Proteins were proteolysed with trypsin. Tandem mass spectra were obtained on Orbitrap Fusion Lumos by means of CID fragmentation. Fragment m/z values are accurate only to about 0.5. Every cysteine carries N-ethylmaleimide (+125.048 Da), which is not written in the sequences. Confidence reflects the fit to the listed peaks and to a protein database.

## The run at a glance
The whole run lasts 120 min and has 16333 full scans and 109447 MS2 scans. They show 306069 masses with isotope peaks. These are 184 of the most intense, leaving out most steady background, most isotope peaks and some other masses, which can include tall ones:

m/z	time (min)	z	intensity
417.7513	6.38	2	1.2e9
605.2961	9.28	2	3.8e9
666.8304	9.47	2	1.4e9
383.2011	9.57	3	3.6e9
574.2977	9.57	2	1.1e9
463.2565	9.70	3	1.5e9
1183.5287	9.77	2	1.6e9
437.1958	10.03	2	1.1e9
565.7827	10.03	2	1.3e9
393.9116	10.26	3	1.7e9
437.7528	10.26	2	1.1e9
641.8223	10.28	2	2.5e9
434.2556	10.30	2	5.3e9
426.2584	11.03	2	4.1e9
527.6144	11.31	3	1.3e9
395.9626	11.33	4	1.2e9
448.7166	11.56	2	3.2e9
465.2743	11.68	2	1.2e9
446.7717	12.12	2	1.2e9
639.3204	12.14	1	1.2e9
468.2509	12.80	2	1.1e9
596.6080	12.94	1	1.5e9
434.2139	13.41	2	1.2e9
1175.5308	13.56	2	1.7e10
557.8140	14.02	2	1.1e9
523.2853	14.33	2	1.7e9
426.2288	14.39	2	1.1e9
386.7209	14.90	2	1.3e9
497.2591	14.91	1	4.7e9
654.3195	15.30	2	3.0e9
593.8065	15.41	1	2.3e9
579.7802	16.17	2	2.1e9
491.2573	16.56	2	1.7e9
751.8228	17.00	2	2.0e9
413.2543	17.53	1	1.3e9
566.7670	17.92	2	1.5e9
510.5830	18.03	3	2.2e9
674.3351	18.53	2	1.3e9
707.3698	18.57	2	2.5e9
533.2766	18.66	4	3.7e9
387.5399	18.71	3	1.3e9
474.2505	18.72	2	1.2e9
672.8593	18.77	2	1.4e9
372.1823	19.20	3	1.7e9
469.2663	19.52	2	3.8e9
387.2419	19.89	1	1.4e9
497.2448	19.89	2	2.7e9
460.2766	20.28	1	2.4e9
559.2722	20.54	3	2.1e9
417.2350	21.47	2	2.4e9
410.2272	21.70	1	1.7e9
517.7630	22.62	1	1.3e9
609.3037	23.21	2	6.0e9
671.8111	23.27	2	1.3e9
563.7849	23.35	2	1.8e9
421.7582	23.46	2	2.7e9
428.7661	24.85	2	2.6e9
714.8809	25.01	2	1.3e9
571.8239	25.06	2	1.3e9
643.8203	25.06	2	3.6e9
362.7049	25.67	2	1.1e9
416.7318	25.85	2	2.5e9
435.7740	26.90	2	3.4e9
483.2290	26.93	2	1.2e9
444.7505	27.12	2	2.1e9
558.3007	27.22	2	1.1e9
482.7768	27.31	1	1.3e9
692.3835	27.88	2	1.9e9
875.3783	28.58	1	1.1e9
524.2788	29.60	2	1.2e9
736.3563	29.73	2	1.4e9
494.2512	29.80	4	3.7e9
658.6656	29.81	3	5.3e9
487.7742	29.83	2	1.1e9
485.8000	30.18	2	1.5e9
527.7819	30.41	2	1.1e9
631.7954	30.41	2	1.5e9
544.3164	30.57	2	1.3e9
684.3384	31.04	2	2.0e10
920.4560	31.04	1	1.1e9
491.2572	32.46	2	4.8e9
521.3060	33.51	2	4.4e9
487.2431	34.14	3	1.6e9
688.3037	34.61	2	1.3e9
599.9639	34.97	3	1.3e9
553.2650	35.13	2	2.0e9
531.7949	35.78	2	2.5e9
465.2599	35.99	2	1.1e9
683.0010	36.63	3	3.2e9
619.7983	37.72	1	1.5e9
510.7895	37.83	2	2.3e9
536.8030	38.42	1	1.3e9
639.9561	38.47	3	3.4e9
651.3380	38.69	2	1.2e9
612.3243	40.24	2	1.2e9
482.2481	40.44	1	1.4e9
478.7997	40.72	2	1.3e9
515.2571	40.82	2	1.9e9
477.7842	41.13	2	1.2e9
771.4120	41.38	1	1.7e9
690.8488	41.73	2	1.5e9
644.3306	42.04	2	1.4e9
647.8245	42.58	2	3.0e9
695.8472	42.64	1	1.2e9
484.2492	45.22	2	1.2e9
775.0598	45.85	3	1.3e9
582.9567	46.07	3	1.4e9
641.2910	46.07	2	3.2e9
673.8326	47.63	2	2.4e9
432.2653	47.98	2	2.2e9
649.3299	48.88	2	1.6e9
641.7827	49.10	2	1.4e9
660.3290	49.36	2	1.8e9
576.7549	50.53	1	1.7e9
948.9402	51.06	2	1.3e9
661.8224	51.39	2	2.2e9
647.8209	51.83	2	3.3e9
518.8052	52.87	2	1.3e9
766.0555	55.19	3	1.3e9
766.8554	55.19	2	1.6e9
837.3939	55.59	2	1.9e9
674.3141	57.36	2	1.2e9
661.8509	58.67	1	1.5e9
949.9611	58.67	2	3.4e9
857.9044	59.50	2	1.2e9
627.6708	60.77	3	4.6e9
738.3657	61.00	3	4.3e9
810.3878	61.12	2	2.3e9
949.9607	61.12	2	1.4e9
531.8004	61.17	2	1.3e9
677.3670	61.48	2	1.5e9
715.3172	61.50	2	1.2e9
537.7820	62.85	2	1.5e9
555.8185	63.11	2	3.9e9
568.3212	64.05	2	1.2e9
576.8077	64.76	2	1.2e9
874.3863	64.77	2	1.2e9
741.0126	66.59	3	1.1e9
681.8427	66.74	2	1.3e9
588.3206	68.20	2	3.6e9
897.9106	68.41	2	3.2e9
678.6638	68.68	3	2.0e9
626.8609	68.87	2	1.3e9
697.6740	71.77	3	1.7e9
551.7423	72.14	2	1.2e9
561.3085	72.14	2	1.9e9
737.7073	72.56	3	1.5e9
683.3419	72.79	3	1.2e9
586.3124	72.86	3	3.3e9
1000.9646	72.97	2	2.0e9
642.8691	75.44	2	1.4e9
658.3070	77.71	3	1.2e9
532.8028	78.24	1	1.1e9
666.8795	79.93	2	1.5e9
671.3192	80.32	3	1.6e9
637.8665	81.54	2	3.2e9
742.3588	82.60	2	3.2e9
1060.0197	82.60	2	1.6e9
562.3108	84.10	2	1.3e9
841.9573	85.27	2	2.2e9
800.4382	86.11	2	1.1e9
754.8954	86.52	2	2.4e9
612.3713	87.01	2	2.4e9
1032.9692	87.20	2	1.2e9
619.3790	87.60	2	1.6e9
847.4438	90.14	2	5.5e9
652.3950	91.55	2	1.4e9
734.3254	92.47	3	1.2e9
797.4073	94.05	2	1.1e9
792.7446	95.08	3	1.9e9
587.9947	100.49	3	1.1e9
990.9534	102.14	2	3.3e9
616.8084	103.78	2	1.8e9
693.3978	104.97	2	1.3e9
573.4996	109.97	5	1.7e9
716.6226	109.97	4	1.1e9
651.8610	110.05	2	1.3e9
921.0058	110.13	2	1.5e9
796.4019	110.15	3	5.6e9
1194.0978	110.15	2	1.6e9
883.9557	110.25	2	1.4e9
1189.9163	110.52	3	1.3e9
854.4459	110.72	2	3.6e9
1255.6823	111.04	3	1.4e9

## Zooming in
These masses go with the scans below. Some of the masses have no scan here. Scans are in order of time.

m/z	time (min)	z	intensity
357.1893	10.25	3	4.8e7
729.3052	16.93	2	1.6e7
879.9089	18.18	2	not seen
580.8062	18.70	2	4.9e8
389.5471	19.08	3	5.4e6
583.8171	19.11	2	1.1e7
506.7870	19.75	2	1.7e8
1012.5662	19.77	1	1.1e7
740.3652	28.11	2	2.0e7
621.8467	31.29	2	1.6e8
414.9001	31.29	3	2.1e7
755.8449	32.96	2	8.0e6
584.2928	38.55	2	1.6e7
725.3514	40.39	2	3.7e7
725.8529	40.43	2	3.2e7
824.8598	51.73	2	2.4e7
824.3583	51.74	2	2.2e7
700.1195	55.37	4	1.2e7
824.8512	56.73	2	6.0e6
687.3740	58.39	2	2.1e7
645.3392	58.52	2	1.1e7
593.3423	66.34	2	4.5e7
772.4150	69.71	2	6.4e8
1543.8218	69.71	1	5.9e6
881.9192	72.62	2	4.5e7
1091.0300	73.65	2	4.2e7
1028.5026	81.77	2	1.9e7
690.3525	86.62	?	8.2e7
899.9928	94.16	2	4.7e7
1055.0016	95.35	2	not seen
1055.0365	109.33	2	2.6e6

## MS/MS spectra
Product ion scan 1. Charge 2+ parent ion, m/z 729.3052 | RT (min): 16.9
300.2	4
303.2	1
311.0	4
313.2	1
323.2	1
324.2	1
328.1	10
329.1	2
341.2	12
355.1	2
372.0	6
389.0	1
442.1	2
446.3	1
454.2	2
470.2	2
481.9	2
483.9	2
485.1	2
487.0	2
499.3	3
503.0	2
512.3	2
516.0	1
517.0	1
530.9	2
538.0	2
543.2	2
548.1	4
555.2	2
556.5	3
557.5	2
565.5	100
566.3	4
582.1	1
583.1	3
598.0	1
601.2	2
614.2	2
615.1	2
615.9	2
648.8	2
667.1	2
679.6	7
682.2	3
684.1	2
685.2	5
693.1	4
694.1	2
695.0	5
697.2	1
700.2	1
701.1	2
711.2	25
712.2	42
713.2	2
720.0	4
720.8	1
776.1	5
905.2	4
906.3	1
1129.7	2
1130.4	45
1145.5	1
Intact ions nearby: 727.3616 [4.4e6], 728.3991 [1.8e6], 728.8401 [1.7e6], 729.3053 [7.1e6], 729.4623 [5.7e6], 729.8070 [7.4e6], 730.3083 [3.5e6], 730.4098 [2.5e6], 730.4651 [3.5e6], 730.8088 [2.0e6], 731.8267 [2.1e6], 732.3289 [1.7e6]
Fragment ions:
905.2	y7+
1130.4	y9+
565.5	y9++
679.6	y10++
328.1	b2+
682.2	b5+
311.0	b2-NH3+
300.2	a2+
906.3	y7+ 13C
Shortlist:
  VCPQESQCEGK (confidence 95%)

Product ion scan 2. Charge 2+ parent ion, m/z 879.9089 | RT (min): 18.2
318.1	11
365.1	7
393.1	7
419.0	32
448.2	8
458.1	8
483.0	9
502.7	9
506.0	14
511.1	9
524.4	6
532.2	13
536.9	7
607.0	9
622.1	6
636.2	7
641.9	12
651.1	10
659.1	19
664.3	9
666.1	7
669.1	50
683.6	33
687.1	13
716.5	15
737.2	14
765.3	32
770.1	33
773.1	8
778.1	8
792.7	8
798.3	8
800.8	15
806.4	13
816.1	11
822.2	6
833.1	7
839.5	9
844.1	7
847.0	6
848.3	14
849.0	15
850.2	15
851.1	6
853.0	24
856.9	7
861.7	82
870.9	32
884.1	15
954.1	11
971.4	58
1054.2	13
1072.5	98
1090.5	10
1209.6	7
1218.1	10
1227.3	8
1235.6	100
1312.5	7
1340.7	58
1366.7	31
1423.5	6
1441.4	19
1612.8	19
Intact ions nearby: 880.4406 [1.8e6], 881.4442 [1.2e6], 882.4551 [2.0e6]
Fragment ions:
318.1	y3+
419.0	y4+
532.2	y5+
971.4	y9+
1072.5	y10+
536.9	y10++
1235.6	y11+
1366.7	y12+
683.6	y12++
765.3	y13++
800.8	y14++
393.1	b4+
524.4	b5+
687.1	b6+
1090.5	b10+
1227.3	b11+
1340.7	b12+
1441.4	b13+
1612.8	b15+
506.0	b5-H2O+
1209.6	b11-H2O+
1423.5	b13-H2O+
365.1	a4+
659.1	a6+
1312.5	a12+
669.1	y6+ or b6-H2O+
770.1	y7+ or b7-H2O+
870.9	prec-H2O++
Shortlist:
  GTAYMYTSNTHLTGNK (confidence 99%)

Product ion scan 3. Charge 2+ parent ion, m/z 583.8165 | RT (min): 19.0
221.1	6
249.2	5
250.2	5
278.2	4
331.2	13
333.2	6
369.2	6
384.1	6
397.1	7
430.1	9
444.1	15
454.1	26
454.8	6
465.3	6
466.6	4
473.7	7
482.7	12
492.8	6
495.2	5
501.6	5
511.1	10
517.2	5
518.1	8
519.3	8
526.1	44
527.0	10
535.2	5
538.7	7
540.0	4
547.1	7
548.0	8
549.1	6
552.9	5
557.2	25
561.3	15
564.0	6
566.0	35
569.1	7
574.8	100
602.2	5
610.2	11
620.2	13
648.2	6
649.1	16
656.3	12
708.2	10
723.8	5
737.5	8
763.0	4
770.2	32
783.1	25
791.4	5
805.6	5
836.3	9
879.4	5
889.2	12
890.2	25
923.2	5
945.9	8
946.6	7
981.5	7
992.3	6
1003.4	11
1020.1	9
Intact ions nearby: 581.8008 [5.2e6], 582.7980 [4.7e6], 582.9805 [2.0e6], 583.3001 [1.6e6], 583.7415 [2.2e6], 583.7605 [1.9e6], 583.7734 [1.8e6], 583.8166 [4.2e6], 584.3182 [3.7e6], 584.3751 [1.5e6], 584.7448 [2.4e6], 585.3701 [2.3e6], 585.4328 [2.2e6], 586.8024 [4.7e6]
Fragment ions:
331.2	y3+
444.1	y4+
557.2	y5+
656.3	y6+
770.2	y7+
454.1	y8++
482.7	y9++
526.1	y10++
397.1	b4+
511.1	b5+
610.2	b6+
836.3	b8+
992.3	b10+
574.8	prec-H2O++
Shortlist:
  DSGHNVIIGVR (confidence 99%)

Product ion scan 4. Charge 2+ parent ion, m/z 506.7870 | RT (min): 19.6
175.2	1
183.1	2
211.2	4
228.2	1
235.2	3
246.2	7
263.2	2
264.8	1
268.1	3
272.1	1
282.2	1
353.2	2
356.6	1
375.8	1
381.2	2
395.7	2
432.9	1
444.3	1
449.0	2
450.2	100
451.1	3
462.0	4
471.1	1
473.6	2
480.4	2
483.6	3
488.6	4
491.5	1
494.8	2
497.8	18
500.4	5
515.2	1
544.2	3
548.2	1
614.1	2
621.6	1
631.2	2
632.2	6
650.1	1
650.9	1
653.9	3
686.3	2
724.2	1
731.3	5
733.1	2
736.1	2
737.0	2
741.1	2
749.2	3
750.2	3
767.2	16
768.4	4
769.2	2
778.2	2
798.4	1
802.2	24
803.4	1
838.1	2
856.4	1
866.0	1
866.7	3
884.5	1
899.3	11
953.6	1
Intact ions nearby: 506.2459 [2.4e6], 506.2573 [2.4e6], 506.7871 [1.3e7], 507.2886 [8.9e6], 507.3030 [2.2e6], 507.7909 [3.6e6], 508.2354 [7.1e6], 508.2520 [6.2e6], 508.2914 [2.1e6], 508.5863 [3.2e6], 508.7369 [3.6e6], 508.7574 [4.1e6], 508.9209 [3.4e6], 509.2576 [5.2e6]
Fragment ions:
246.2	y2+
632.2	y5+
731.3	y6+
802.2	y7+
899.3	y8+
450.2	y8++
211.2	b2+
767.2	b7+
749.2	b7-H2O+
750.2	b7-NH3+
183.1	a2+
497.8	prec-H2O++
768.4	b7+ 13C
803.4	y7+ 13C
Shortlist:
  IPAVQEEVK (confidence 95%)

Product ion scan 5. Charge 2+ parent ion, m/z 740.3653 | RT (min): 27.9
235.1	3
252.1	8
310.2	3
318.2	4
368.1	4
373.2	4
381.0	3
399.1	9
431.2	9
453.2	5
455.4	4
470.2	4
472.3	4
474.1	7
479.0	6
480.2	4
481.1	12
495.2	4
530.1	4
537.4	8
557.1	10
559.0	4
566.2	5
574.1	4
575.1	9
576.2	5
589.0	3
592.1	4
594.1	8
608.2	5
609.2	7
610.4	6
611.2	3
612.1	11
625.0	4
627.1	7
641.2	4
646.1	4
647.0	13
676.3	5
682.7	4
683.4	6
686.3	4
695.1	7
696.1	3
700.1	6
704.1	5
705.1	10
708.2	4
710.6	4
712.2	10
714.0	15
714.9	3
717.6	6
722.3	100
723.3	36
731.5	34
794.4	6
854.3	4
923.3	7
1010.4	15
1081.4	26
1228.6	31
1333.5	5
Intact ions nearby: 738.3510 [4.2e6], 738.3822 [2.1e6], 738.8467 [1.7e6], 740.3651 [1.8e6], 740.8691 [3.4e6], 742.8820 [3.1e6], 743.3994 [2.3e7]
Fragment ions:
608.2	y5+
794.4	y7+
923.3	y8+
1010.4	y9+
1081.4	y10+
1228.6	y11+
683.4	y12++
252.1	b2+
399.1	b3+
470.2	b4+
557.1	b5+
686.3	b6+
575.1	b10++
1333.5	b12+
235.1	b2-NH3+
381.0	b3-H2O+
453.2	b4-NH3+
854.3	b8-H2O+
731.5	prec-H2O++
Shortlist:
  NHFASESVYNAIK (confidence 99%)

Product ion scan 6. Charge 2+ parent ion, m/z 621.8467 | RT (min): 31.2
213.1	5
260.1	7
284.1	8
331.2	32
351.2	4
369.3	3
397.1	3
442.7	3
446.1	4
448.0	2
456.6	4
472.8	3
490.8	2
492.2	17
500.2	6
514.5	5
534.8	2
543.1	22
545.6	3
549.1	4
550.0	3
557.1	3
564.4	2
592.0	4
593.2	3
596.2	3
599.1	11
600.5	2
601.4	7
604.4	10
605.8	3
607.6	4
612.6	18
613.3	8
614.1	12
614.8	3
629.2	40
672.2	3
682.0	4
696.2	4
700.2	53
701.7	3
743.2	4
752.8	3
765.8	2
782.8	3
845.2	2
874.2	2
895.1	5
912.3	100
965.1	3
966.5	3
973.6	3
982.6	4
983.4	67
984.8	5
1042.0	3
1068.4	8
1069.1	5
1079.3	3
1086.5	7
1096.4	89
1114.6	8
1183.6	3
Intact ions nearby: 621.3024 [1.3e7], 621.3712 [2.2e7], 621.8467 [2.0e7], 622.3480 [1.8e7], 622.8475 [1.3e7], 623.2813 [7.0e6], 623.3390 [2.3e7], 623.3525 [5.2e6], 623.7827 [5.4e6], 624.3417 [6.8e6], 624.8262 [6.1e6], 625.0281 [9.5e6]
Fragment ions:
260.1	y2+
331.2	y3+
446.1	y4+
543.1	y5+
614.1	y6+
743.2	y7+
874.2	y8+
1086.5	y10+
500.2	b4+
629.2	b5+
700.2	b6+
912.3	b8+
983.4	b9+
492.2	b9++
1096.4	b10+
596.2	y6-H2O+
1068.4	y10-H2O+
612.6	prec-H2O++
Shortlist:
  RLVMEAPDAIK (confidence 99%)

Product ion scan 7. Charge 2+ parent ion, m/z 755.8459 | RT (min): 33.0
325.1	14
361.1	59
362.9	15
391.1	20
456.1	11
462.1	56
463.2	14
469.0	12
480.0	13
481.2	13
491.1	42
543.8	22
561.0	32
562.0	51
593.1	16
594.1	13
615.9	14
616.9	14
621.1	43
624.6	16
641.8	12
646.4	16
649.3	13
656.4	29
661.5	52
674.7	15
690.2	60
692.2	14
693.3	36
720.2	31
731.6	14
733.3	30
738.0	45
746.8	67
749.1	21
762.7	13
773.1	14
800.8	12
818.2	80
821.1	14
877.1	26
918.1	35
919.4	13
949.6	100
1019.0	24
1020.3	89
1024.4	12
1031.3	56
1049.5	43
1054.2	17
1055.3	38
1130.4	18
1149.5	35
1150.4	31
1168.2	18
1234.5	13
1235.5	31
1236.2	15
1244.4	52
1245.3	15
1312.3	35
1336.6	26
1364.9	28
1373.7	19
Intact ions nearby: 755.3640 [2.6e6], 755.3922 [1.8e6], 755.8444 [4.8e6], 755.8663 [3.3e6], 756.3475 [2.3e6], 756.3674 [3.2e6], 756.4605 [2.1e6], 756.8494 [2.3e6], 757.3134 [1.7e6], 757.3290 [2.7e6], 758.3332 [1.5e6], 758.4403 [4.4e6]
Fragment ions:
361.1	y3+
462.1	y4+
561.0	y5+
690.2	y6+
818.2	y7+
949.6	y8+
1020.3	y9+
1149.5	y10+
1312.3	y11+
491.1	b4+
562.0	b5+
693.3	b6+
821.1	b7+
1049.5	b9+
1336.6	b12+
1031.3	b9-H2O+
746.8	prec-H2O++
Shortlist:
  PTYEAMQEVTGER (confidence 99%)

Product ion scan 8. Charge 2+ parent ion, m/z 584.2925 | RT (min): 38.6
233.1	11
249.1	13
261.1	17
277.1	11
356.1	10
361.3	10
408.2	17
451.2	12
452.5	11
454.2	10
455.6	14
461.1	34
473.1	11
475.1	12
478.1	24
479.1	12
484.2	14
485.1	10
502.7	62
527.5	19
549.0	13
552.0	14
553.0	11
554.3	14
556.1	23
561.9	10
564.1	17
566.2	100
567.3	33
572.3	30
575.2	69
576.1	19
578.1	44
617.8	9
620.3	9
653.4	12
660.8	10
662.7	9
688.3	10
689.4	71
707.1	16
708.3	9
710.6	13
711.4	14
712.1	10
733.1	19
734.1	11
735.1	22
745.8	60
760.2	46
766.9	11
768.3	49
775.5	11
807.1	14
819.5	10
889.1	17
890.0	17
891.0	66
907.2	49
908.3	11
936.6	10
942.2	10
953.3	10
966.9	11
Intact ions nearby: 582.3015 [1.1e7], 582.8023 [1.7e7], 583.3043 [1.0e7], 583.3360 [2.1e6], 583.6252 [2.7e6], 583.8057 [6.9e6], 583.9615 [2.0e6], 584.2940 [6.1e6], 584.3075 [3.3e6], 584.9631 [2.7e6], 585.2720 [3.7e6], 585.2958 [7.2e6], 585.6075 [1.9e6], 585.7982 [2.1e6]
Fragment ions:
461.1	y4+
689.4	y6+
760.2	y7+
907.2	y8+
454.2	y8++
502.7	y9++
261.1	b2+
408.2	b3+
707.1	b6+
233.1	a2+
575.2	prec-H2O++
908.3	y8+ 13C
Shortlist:
  YPFAIDQGTR (confidence 99%)

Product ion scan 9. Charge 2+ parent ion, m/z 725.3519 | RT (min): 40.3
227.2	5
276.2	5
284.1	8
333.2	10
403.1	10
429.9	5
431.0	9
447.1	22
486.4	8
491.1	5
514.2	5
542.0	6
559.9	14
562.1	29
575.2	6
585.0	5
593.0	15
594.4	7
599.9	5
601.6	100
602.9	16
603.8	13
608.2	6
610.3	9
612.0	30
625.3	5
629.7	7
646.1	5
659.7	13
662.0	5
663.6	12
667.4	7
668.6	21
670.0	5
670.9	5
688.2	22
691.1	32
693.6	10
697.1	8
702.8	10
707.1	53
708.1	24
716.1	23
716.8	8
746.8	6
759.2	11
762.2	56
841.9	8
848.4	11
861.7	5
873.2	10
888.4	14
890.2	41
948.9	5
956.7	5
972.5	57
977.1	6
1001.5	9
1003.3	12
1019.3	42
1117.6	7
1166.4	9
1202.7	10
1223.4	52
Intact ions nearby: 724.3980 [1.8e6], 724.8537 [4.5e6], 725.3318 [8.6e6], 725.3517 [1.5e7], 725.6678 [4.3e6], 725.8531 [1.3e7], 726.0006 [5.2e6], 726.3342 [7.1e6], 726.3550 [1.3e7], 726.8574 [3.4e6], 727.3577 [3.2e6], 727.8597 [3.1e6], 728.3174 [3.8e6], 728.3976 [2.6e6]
Fragment ions:
333.2	y3+
447.1	y4+
562.1	y5+
691.1	y6+
762.2	y7+
890.2	y8+
1019.3	y9+
1166.4	y10+
1223.4	y11+
612.0	y11++
668.6	y12++
227.2	b2+
284.1	b3+
431.0	b4+
688.2	b6+
759.2	b7+
888.4	b8+
1003.3	b9+
873.2	y8-NH3+
659.7	y12-H2O++
403.1	a4+
716.1	prec-H2O++
Shortlist:
  ILGFEQAEDNGTR (confidence 99%)

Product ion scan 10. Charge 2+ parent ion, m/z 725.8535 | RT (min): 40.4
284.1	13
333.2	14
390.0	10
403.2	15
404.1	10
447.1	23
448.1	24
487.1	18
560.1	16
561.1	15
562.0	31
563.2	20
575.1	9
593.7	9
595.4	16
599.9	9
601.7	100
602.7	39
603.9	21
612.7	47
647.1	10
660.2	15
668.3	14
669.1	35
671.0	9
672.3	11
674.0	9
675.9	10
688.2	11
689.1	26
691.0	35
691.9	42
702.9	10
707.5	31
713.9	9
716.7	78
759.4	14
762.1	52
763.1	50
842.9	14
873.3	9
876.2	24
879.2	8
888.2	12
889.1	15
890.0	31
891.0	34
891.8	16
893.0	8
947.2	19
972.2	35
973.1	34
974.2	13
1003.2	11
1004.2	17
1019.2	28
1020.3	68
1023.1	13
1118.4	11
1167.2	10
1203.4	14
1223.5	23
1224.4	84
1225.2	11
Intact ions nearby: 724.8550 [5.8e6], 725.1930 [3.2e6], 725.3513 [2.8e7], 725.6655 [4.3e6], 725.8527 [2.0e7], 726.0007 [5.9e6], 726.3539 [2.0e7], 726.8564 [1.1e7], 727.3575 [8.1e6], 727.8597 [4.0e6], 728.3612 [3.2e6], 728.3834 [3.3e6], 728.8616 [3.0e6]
Fragment ions:
333.2	y3+
447.1	y4+
562.0	y5+
691.0	y6+
762.1	y7+
890.0	y8+
1019.2	y9+
1223.5	y11+
612.7	y11++
669.1	y12++
284.1	b3+
560.1	b5+
688.2	b6+
759.4	b7+
888.2	b8+
1003.2	b9+
674.0	y6-NH3+
403.2	a4+
Shortlist:
  ILGFEQAEDNGTR picked at isotope +1 (confidence 80%)
  ILGFEQAEDN[Deamidated]GTR (confidence 20%)
Either deamidation, or the instrument picked a heavier isotope.

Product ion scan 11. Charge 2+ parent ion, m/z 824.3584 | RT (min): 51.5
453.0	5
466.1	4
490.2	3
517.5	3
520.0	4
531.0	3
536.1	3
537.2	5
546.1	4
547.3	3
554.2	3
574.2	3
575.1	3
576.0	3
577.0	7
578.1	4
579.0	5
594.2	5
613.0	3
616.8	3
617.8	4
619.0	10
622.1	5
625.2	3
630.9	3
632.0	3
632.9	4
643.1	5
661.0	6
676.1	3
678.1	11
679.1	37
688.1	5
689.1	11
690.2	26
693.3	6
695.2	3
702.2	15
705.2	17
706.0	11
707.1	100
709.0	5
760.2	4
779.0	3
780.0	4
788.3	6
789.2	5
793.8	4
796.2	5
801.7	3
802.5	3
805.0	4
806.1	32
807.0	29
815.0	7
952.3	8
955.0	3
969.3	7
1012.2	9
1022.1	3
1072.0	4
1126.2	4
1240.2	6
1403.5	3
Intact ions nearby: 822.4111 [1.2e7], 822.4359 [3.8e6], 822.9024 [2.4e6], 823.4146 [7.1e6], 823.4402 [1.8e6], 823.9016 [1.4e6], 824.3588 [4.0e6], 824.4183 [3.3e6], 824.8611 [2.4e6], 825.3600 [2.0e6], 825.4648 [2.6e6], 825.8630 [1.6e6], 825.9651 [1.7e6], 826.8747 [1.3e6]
Fragment ions:
453.0	y3+
679.1	y5+
1012.2	y8+
1126.2	y9+
1403.5	y11+
702.2	y11++
969.3	b8+
619.0	b5-NH3+
676.1	b6-NH3+
952.3	b8-NH3+
Shortlist:
  LMYNNGEFPEYDR (confidence 99%)

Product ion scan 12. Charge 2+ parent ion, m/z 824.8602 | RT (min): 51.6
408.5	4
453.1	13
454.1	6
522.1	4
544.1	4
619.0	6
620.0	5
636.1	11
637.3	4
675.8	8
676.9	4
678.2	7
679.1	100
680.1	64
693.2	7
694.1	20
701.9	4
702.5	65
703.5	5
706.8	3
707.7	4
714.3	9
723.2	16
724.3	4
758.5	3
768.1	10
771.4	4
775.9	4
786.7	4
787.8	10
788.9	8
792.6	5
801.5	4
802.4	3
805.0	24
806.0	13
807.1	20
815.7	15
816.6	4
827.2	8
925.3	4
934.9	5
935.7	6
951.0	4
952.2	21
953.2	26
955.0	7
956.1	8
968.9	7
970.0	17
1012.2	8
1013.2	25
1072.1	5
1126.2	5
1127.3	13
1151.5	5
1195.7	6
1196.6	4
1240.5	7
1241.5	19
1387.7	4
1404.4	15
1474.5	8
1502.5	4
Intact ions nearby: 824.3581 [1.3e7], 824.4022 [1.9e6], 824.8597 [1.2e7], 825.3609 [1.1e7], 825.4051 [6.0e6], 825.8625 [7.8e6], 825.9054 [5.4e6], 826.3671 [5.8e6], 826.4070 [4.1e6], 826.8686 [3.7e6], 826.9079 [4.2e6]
Against scan 11, the neutral mass is about 1.00 Da heavier. Recurring here: that scan's y3+, y5+, y8+ and y11++.
Fragment ions:
453.1	y3+
679.1	y5+
1012.2	y8+
1127.3	y9+
1241.5	y10+
1404.4	y11+
702.5	y11++
768.1	y12++
522.1	b4+
694.1	b6+
1474.5	b12+
619.0	b5-H2O+
952.2	b8-H2O+
953.2	b8-NH3+
815.7	prec-H2O++
Shortlist:
  LMYNN[Deamidated]GEFPEYDR (confidence 75%)
  LMYNNGEFPEYDR picked at isotope +1 (confidence 10%)
Either deamidation, or the instrument picked a heavier isotope.

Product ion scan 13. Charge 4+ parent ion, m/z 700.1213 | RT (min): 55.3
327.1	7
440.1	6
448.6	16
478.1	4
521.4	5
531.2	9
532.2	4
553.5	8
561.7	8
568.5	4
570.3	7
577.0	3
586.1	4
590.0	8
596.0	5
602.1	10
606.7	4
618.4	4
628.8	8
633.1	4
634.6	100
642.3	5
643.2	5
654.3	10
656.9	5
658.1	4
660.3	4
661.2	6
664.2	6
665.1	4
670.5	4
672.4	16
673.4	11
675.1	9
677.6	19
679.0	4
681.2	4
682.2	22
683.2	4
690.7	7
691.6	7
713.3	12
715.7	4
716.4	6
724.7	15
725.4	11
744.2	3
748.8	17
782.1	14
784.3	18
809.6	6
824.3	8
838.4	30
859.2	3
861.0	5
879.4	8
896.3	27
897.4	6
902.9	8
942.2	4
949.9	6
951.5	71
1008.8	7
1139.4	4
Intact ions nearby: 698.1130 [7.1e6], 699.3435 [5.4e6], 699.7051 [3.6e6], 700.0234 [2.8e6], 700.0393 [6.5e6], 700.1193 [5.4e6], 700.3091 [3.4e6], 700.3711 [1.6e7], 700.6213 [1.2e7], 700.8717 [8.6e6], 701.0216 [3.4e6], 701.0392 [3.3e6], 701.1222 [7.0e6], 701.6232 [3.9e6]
Fragment ions: none
Shortlist: no peptide assigned

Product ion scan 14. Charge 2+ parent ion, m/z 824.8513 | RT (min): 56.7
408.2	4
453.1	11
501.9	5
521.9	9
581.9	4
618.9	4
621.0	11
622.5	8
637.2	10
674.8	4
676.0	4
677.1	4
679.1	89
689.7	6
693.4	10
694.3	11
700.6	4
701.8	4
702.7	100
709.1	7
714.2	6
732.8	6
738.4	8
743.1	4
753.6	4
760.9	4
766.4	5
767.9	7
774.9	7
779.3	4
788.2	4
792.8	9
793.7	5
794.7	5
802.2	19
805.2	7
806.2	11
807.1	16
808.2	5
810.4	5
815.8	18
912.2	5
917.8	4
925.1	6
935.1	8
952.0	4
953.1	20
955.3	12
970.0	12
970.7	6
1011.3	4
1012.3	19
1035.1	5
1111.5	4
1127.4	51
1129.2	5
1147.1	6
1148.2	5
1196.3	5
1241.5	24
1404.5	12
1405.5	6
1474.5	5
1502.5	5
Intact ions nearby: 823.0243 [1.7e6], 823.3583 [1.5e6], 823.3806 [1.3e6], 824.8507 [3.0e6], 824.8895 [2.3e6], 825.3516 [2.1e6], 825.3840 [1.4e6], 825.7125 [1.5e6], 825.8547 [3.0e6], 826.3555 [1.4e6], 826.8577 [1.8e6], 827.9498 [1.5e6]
Relative to scan 11, this peptide measures about 0.99 Da heavier. Recurring here: that scan's y3+, y5+ and y8+.
Fragment ions:
453.1	y3+
679.1	y5+
955.3	y7+
1012.3	y8+
1127.4	y9+
1241.5	y10+
1404.5	y11+
702.7	y11++
408.2	b3+
521.9	b4+
637.2	b5+
694.3	b6+
1196.3	b10+
1474.5	b12+
677.1	b6-NH3+
805.2	b7-H2O+
806.2	b7-NH3+
815.8	prec-H2O++
1405.5	y11+ 13C
Shortlist:
  LMYNN[Deamidated]GEFPEYDR (confidence 98%)

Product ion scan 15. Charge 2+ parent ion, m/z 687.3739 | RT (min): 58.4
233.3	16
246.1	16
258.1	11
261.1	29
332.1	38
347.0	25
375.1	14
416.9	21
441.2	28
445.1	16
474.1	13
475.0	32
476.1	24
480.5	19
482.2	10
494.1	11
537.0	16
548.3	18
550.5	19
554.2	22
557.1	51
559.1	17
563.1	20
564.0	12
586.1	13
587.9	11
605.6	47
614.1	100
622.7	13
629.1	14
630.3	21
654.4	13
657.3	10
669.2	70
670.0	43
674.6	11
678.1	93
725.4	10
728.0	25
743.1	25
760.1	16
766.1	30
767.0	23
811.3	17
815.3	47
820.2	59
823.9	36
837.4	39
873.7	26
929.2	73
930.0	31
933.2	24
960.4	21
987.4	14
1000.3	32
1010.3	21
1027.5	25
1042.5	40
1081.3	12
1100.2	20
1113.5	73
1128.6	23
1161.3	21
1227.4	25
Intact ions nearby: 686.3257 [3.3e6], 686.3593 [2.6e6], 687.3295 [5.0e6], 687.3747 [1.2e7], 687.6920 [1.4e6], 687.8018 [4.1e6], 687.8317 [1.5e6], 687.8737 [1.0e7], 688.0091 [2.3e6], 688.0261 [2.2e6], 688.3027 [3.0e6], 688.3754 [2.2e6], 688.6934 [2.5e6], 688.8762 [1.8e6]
Fragment ions:
347.0	y3+
614.1	y6+
728.0	y7+
815.3	y8+
929.2	y9+
1042.5	y10+
1113.5	y11+
557.1	y11++
261.1	b2+
332.1	b3+
445.1	b4+
559.1	b5+
760.1	b7+
1027.5	b10+
1227.4	b12+
258.1	y2-H2O+
1010.3	b10-NH3+
678.1	prec-H2O++
930.0	y9+ 13C
Shortlist:
  LFALNSNPGLAEK (confidence 99%)

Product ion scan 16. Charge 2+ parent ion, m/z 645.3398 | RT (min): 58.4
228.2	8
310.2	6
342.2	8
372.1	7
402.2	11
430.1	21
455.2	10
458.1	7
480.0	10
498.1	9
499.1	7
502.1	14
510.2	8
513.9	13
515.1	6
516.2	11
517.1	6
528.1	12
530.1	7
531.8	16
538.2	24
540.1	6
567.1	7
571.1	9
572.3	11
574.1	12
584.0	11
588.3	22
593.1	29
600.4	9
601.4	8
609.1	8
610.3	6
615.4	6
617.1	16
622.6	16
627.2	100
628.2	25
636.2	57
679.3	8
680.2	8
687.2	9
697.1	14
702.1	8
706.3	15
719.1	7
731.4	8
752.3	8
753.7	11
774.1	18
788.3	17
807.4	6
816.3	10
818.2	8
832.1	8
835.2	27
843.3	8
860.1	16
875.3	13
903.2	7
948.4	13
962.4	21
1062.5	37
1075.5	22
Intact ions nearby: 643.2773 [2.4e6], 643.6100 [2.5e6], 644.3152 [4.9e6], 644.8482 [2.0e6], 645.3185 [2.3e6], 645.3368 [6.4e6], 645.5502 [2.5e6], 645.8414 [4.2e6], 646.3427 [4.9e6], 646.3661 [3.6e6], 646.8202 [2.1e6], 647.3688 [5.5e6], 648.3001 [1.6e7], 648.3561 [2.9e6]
Fragment ions:
430.1	y4+
593.1	y5+
706.3	y6+
835.2	y7+
948.4	y8+
1062.5	y9+
531.8	y9++
588.3	y10++
228.2	b2+
342.2	b3+
455.2	b4+
584.0	b5+
697.1	b6+
818.2	y7-NH3+
567.1	b5-NH3+
679.3	b6-H2O+
843.3	b7-NH3+
636.2	prec-H2O++
Shortlist:
  NINLEIYPGEK (confidence 99%)

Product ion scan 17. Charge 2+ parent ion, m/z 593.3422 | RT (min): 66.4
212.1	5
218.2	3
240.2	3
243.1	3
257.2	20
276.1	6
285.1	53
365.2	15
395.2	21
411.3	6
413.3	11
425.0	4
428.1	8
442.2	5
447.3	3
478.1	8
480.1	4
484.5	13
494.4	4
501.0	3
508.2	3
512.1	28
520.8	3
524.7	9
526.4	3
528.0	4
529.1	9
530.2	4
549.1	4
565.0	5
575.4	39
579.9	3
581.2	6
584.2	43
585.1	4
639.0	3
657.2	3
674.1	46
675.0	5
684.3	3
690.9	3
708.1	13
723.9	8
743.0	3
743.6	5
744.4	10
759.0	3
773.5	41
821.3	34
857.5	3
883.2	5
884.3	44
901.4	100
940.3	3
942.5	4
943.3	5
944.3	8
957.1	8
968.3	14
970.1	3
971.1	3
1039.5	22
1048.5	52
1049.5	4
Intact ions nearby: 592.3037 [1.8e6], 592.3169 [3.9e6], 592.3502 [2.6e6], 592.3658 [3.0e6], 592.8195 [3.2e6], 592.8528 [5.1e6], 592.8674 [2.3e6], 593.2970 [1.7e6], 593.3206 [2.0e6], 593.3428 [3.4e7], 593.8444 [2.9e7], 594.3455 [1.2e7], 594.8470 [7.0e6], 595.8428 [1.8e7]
Fragment ions:
218.2	y2+
365.2	y3+
478.1	y4+
674.1	y6+
773.5	y7+
901.4	y8+
1048.5	y9+
524.7	y9++
285.1	b2+
413.3	b3+
512.1	b4+
708.1	b6+
821.3	b7+
968.3	b8+
1039.5	b9+
657.2	y6-NH3+
395.2	b3-H2O+
257.2	a2+
581.2	a5+
584.2	prec-H2O++
675.0	y6+ 13C
1049.5	y9+ 13C
Shortlist:
  HFQVPVIFAK (confidence 99%)

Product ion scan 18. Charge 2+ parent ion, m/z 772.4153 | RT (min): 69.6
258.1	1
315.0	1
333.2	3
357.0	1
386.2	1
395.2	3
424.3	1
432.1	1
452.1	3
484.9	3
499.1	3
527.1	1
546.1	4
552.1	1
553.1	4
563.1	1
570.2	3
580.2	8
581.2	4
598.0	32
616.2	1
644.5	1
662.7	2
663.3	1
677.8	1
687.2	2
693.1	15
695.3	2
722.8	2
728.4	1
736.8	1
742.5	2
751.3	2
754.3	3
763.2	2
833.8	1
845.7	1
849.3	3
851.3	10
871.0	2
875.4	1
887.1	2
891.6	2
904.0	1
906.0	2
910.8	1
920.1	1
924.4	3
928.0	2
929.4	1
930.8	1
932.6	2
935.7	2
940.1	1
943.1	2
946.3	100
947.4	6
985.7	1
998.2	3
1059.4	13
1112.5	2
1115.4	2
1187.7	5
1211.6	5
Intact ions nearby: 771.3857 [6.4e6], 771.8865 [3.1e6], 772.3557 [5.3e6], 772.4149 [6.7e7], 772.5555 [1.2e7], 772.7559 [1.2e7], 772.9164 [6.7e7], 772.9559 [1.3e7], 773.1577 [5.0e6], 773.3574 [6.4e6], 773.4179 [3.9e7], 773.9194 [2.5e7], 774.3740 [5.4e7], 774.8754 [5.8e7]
Fragment ions:
333.2	y3+
546.1	y5+
693.1	y6+
849.3	y8+
946.3	y9+
1059.4	y10+
687.2	y13++
484.9	b5+
598.0	b6+
695.3	b7+
851.3	b9+
998.2	b10+
1211.6	b12+
580.2	b6-H2O+
570.2	a6+
947.4	y9+ 13C
Shortlist:
  VAGEQLPGVFNVSAR (confidence 99%)

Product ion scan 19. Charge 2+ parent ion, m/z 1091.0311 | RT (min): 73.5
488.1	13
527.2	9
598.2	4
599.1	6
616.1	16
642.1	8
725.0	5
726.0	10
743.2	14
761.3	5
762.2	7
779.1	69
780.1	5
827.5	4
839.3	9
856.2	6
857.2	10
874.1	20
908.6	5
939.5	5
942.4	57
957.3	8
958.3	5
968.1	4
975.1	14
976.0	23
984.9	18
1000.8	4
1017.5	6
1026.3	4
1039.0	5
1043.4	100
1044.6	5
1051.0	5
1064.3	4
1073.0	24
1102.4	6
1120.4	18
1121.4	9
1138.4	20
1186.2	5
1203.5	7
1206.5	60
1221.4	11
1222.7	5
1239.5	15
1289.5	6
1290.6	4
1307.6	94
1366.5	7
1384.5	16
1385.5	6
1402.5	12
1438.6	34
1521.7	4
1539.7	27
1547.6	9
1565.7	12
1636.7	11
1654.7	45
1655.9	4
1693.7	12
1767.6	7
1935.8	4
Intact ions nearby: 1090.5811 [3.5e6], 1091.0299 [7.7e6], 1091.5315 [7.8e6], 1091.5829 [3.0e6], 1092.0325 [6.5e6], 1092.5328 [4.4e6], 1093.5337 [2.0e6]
Fragment ions:
488.1	y4+
616.1	y5+
779.1	y6+
942.4	y7+
1043.4	y8+
1206.5	y9+
1307.6	y10+
1438.6	y11+
1539.7	y12+
1654.7	y13+
1767.6	y14+
984.9	y16++
527.2	b5+
642.1	b6+
743.2	b7+
874.1	b8+
1138.4	b10+
1239.5	b11+
1402.5	b12+
1565.7	b13+
1693.7	b14+
1935.8	b16+
598.2	y5-H2O+
599.1	y5-NH3+
762.2	y6-NH3+
1026.3	y8-NH3+
1289.5	y10-H2O+
1521.7	y12-H2O+
1636.7	y13-H2O+
976.0	y16-H2O++
856.2	b8-H2O+
857.2	b8-NH3+
957.3	b9-H2O+
1120.4	b10-H2O+
1221.4	b11-H2O+
1384.5	b12-H2O+
1547.6	b13-H2O+
780.1	y6+ 13C
Shortlist:
  VISNIDTMTYTYYQNQVK (confidence 99%)

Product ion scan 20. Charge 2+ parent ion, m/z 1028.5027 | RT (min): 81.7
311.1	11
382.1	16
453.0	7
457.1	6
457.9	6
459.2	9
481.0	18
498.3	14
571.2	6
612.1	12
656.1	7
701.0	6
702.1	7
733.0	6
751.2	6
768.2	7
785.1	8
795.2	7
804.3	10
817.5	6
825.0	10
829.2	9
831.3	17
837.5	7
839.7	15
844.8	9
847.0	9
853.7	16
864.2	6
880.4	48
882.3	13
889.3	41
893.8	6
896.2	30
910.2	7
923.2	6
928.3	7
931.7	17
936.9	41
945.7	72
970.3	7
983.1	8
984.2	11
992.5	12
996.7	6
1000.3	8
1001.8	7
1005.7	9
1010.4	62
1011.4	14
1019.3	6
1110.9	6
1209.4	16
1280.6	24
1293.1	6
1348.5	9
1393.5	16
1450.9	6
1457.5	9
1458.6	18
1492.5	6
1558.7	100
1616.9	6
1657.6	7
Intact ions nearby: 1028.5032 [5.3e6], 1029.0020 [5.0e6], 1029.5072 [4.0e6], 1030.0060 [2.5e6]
Fragment ions:
1348.5	y13+
1558.7	y15+
1657.6	y16+
498.3	b5+
795.2	b8+
882.3	b9+
1492.5	b15+
804.3	b16++
889.3	b18++
945.7	b19++
311.1	b3-NH3+
382.1	b4-NH3+
481.0	b5-NH3+
880.4	b18-H2O++
936.9	b19-H2O++
Shortlist:
  QQAAVPLSSETHGGEDVAIF (confidence 99%)

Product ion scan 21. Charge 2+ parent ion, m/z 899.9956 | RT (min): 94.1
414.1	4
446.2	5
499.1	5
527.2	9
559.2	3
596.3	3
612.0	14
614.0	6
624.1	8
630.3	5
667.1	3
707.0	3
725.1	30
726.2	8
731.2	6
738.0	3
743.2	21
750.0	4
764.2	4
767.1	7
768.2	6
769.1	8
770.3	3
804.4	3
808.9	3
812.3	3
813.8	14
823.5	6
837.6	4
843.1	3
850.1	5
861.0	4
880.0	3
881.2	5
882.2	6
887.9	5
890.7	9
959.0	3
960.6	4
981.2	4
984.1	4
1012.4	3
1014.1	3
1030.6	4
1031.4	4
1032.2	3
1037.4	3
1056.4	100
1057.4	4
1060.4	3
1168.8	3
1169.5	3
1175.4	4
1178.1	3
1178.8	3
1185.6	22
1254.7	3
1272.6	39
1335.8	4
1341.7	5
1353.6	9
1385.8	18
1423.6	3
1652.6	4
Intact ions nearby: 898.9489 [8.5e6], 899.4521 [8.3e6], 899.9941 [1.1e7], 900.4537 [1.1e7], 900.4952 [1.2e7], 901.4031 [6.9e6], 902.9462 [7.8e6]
Fragment ions:
446.2	y4+
559.2	y5+
630.3	y6+
731.2	y7+
1056.4	y10+
1185.6	y11+
1272.6	y12+
1385.8	y13+
750.0	y14++
813.8	y15++
414.1	b4+
527.2	b5+
743.2	b7+
1169.5	b11+
1353.6	b13+
1254.7	y12-H2O+
596.3	b6-H2O+
725.1	b7-H2O+
1335.8	b13-H2O+
890.7	prec-H2O++
1057.4	y10+ 13C
Shortlist:
  ATQILSEPEVTAIADIK (confidence 99%)

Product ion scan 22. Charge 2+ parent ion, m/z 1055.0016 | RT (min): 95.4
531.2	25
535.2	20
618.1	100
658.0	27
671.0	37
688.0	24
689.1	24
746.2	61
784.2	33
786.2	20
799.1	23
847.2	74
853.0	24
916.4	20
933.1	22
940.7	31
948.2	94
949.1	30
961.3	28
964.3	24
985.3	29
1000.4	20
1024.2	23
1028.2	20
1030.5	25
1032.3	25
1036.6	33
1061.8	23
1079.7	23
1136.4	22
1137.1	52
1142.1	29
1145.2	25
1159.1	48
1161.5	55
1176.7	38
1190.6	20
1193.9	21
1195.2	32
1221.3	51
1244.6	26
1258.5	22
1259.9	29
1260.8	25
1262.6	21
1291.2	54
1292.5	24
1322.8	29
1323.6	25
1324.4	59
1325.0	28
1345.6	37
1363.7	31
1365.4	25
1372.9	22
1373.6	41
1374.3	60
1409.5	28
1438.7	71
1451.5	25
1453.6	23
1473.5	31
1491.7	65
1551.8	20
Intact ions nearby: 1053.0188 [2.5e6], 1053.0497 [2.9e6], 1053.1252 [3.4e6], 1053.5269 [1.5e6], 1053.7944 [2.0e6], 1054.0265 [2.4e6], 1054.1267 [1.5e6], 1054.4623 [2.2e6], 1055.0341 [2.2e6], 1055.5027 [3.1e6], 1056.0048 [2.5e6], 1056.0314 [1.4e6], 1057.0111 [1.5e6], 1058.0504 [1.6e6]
Fragment ions:
531.2	y4+
618.1	y5+
746.2	y7+
847.2	y8+
948.2	y9+
1291.2	y12+
1438.7	y13+
1551.8	y14+
671.0	b6+
933.1	b8+
1161.5	b10+
1262.6	b11+
1363.7	b12+
1491.7	b14+
1473.5	b14-H2O+
949.1	y9+ 13C
Shortlist:
  VAEEEIFDDITTGASQDIR (confidence 99%)

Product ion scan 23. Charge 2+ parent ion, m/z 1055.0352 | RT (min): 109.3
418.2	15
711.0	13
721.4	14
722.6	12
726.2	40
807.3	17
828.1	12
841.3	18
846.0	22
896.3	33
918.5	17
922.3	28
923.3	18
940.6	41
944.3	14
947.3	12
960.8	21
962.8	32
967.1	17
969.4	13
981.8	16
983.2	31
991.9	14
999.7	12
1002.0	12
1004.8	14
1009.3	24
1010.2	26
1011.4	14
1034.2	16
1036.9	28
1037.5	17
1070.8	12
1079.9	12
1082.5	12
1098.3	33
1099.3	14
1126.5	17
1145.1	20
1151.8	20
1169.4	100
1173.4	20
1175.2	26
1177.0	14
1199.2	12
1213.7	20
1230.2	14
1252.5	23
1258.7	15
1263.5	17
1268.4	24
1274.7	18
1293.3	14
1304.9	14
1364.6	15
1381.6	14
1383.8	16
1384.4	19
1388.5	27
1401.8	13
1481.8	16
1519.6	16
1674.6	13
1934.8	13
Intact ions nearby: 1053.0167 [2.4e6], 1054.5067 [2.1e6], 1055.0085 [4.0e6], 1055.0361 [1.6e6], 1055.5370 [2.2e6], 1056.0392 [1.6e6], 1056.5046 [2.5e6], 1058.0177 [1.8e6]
Fragment ions:
726.2	y5+
896.3	y7+
983.2	y8+
1098.3	y9+
1169.4	y10+
1268.4	y11+
1381.6	y12+
841.3	b8+
1126.5	b11+
1383.8	b14+
1934.8	b18+
1364.6	y12-NH3+
1252.5	b13-H2O+
940.6	y17++ or b9+
1099.3	y9+ 13C
Shortlist:
  NNVSTVLLVADSGIYQMER (confidence 99%)

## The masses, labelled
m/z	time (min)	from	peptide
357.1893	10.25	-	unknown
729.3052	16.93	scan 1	VCPQESQCEGK
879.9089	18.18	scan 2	GTAYMYTSNTHLTGNK
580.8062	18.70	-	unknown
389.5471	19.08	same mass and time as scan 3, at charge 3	DSGHNVIIGVR
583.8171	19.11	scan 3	DSGHNVIIGVR
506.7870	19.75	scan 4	IPAVQEEVK
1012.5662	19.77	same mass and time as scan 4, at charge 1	IPAVQEEVK
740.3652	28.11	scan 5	NHFASESVYNAIK
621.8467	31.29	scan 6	RLVMEAPDAIK
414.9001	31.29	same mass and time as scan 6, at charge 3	RLVMEAPDAIK
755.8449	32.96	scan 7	PTYEAMQEVTGER
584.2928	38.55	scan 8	YPFAIDQGTR
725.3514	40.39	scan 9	ILGFEQAEDNGTR
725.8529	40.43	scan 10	ILGFEQAEDNGTR picked at isotope +1 (uncertain)
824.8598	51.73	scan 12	LMYNN[Deamidated]GEFPEYDR (uncertain)
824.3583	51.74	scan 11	LMYNNGEFPEYDR
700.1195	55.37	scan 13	unknown
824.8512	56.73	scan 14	LMYNN[Deamidated]GEFPEYDR
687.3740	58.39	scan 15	LFALNSNPGLAEK
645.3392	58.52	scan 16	NINLEIYPGEK
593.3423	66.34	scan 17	HFQVPVIFAK
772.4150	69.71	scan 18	VAGEQLPGVFNVSAR
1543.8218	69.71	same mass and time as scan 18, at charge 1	VAGEQLPGVFNVSAR
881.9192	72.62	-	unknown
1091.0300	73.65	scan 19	VISNIDTMTYTYYQNQVK
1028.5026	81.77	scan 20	QQAAVPLSSETHGGEDVAIF
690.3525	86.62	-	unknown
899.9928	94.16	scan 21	ATQILSEPEVTAIADIK
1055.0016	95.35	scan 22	VAEEEIFDDITTGASQDIR
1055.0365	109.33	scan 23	NNVSTVLLVADSGIYQMER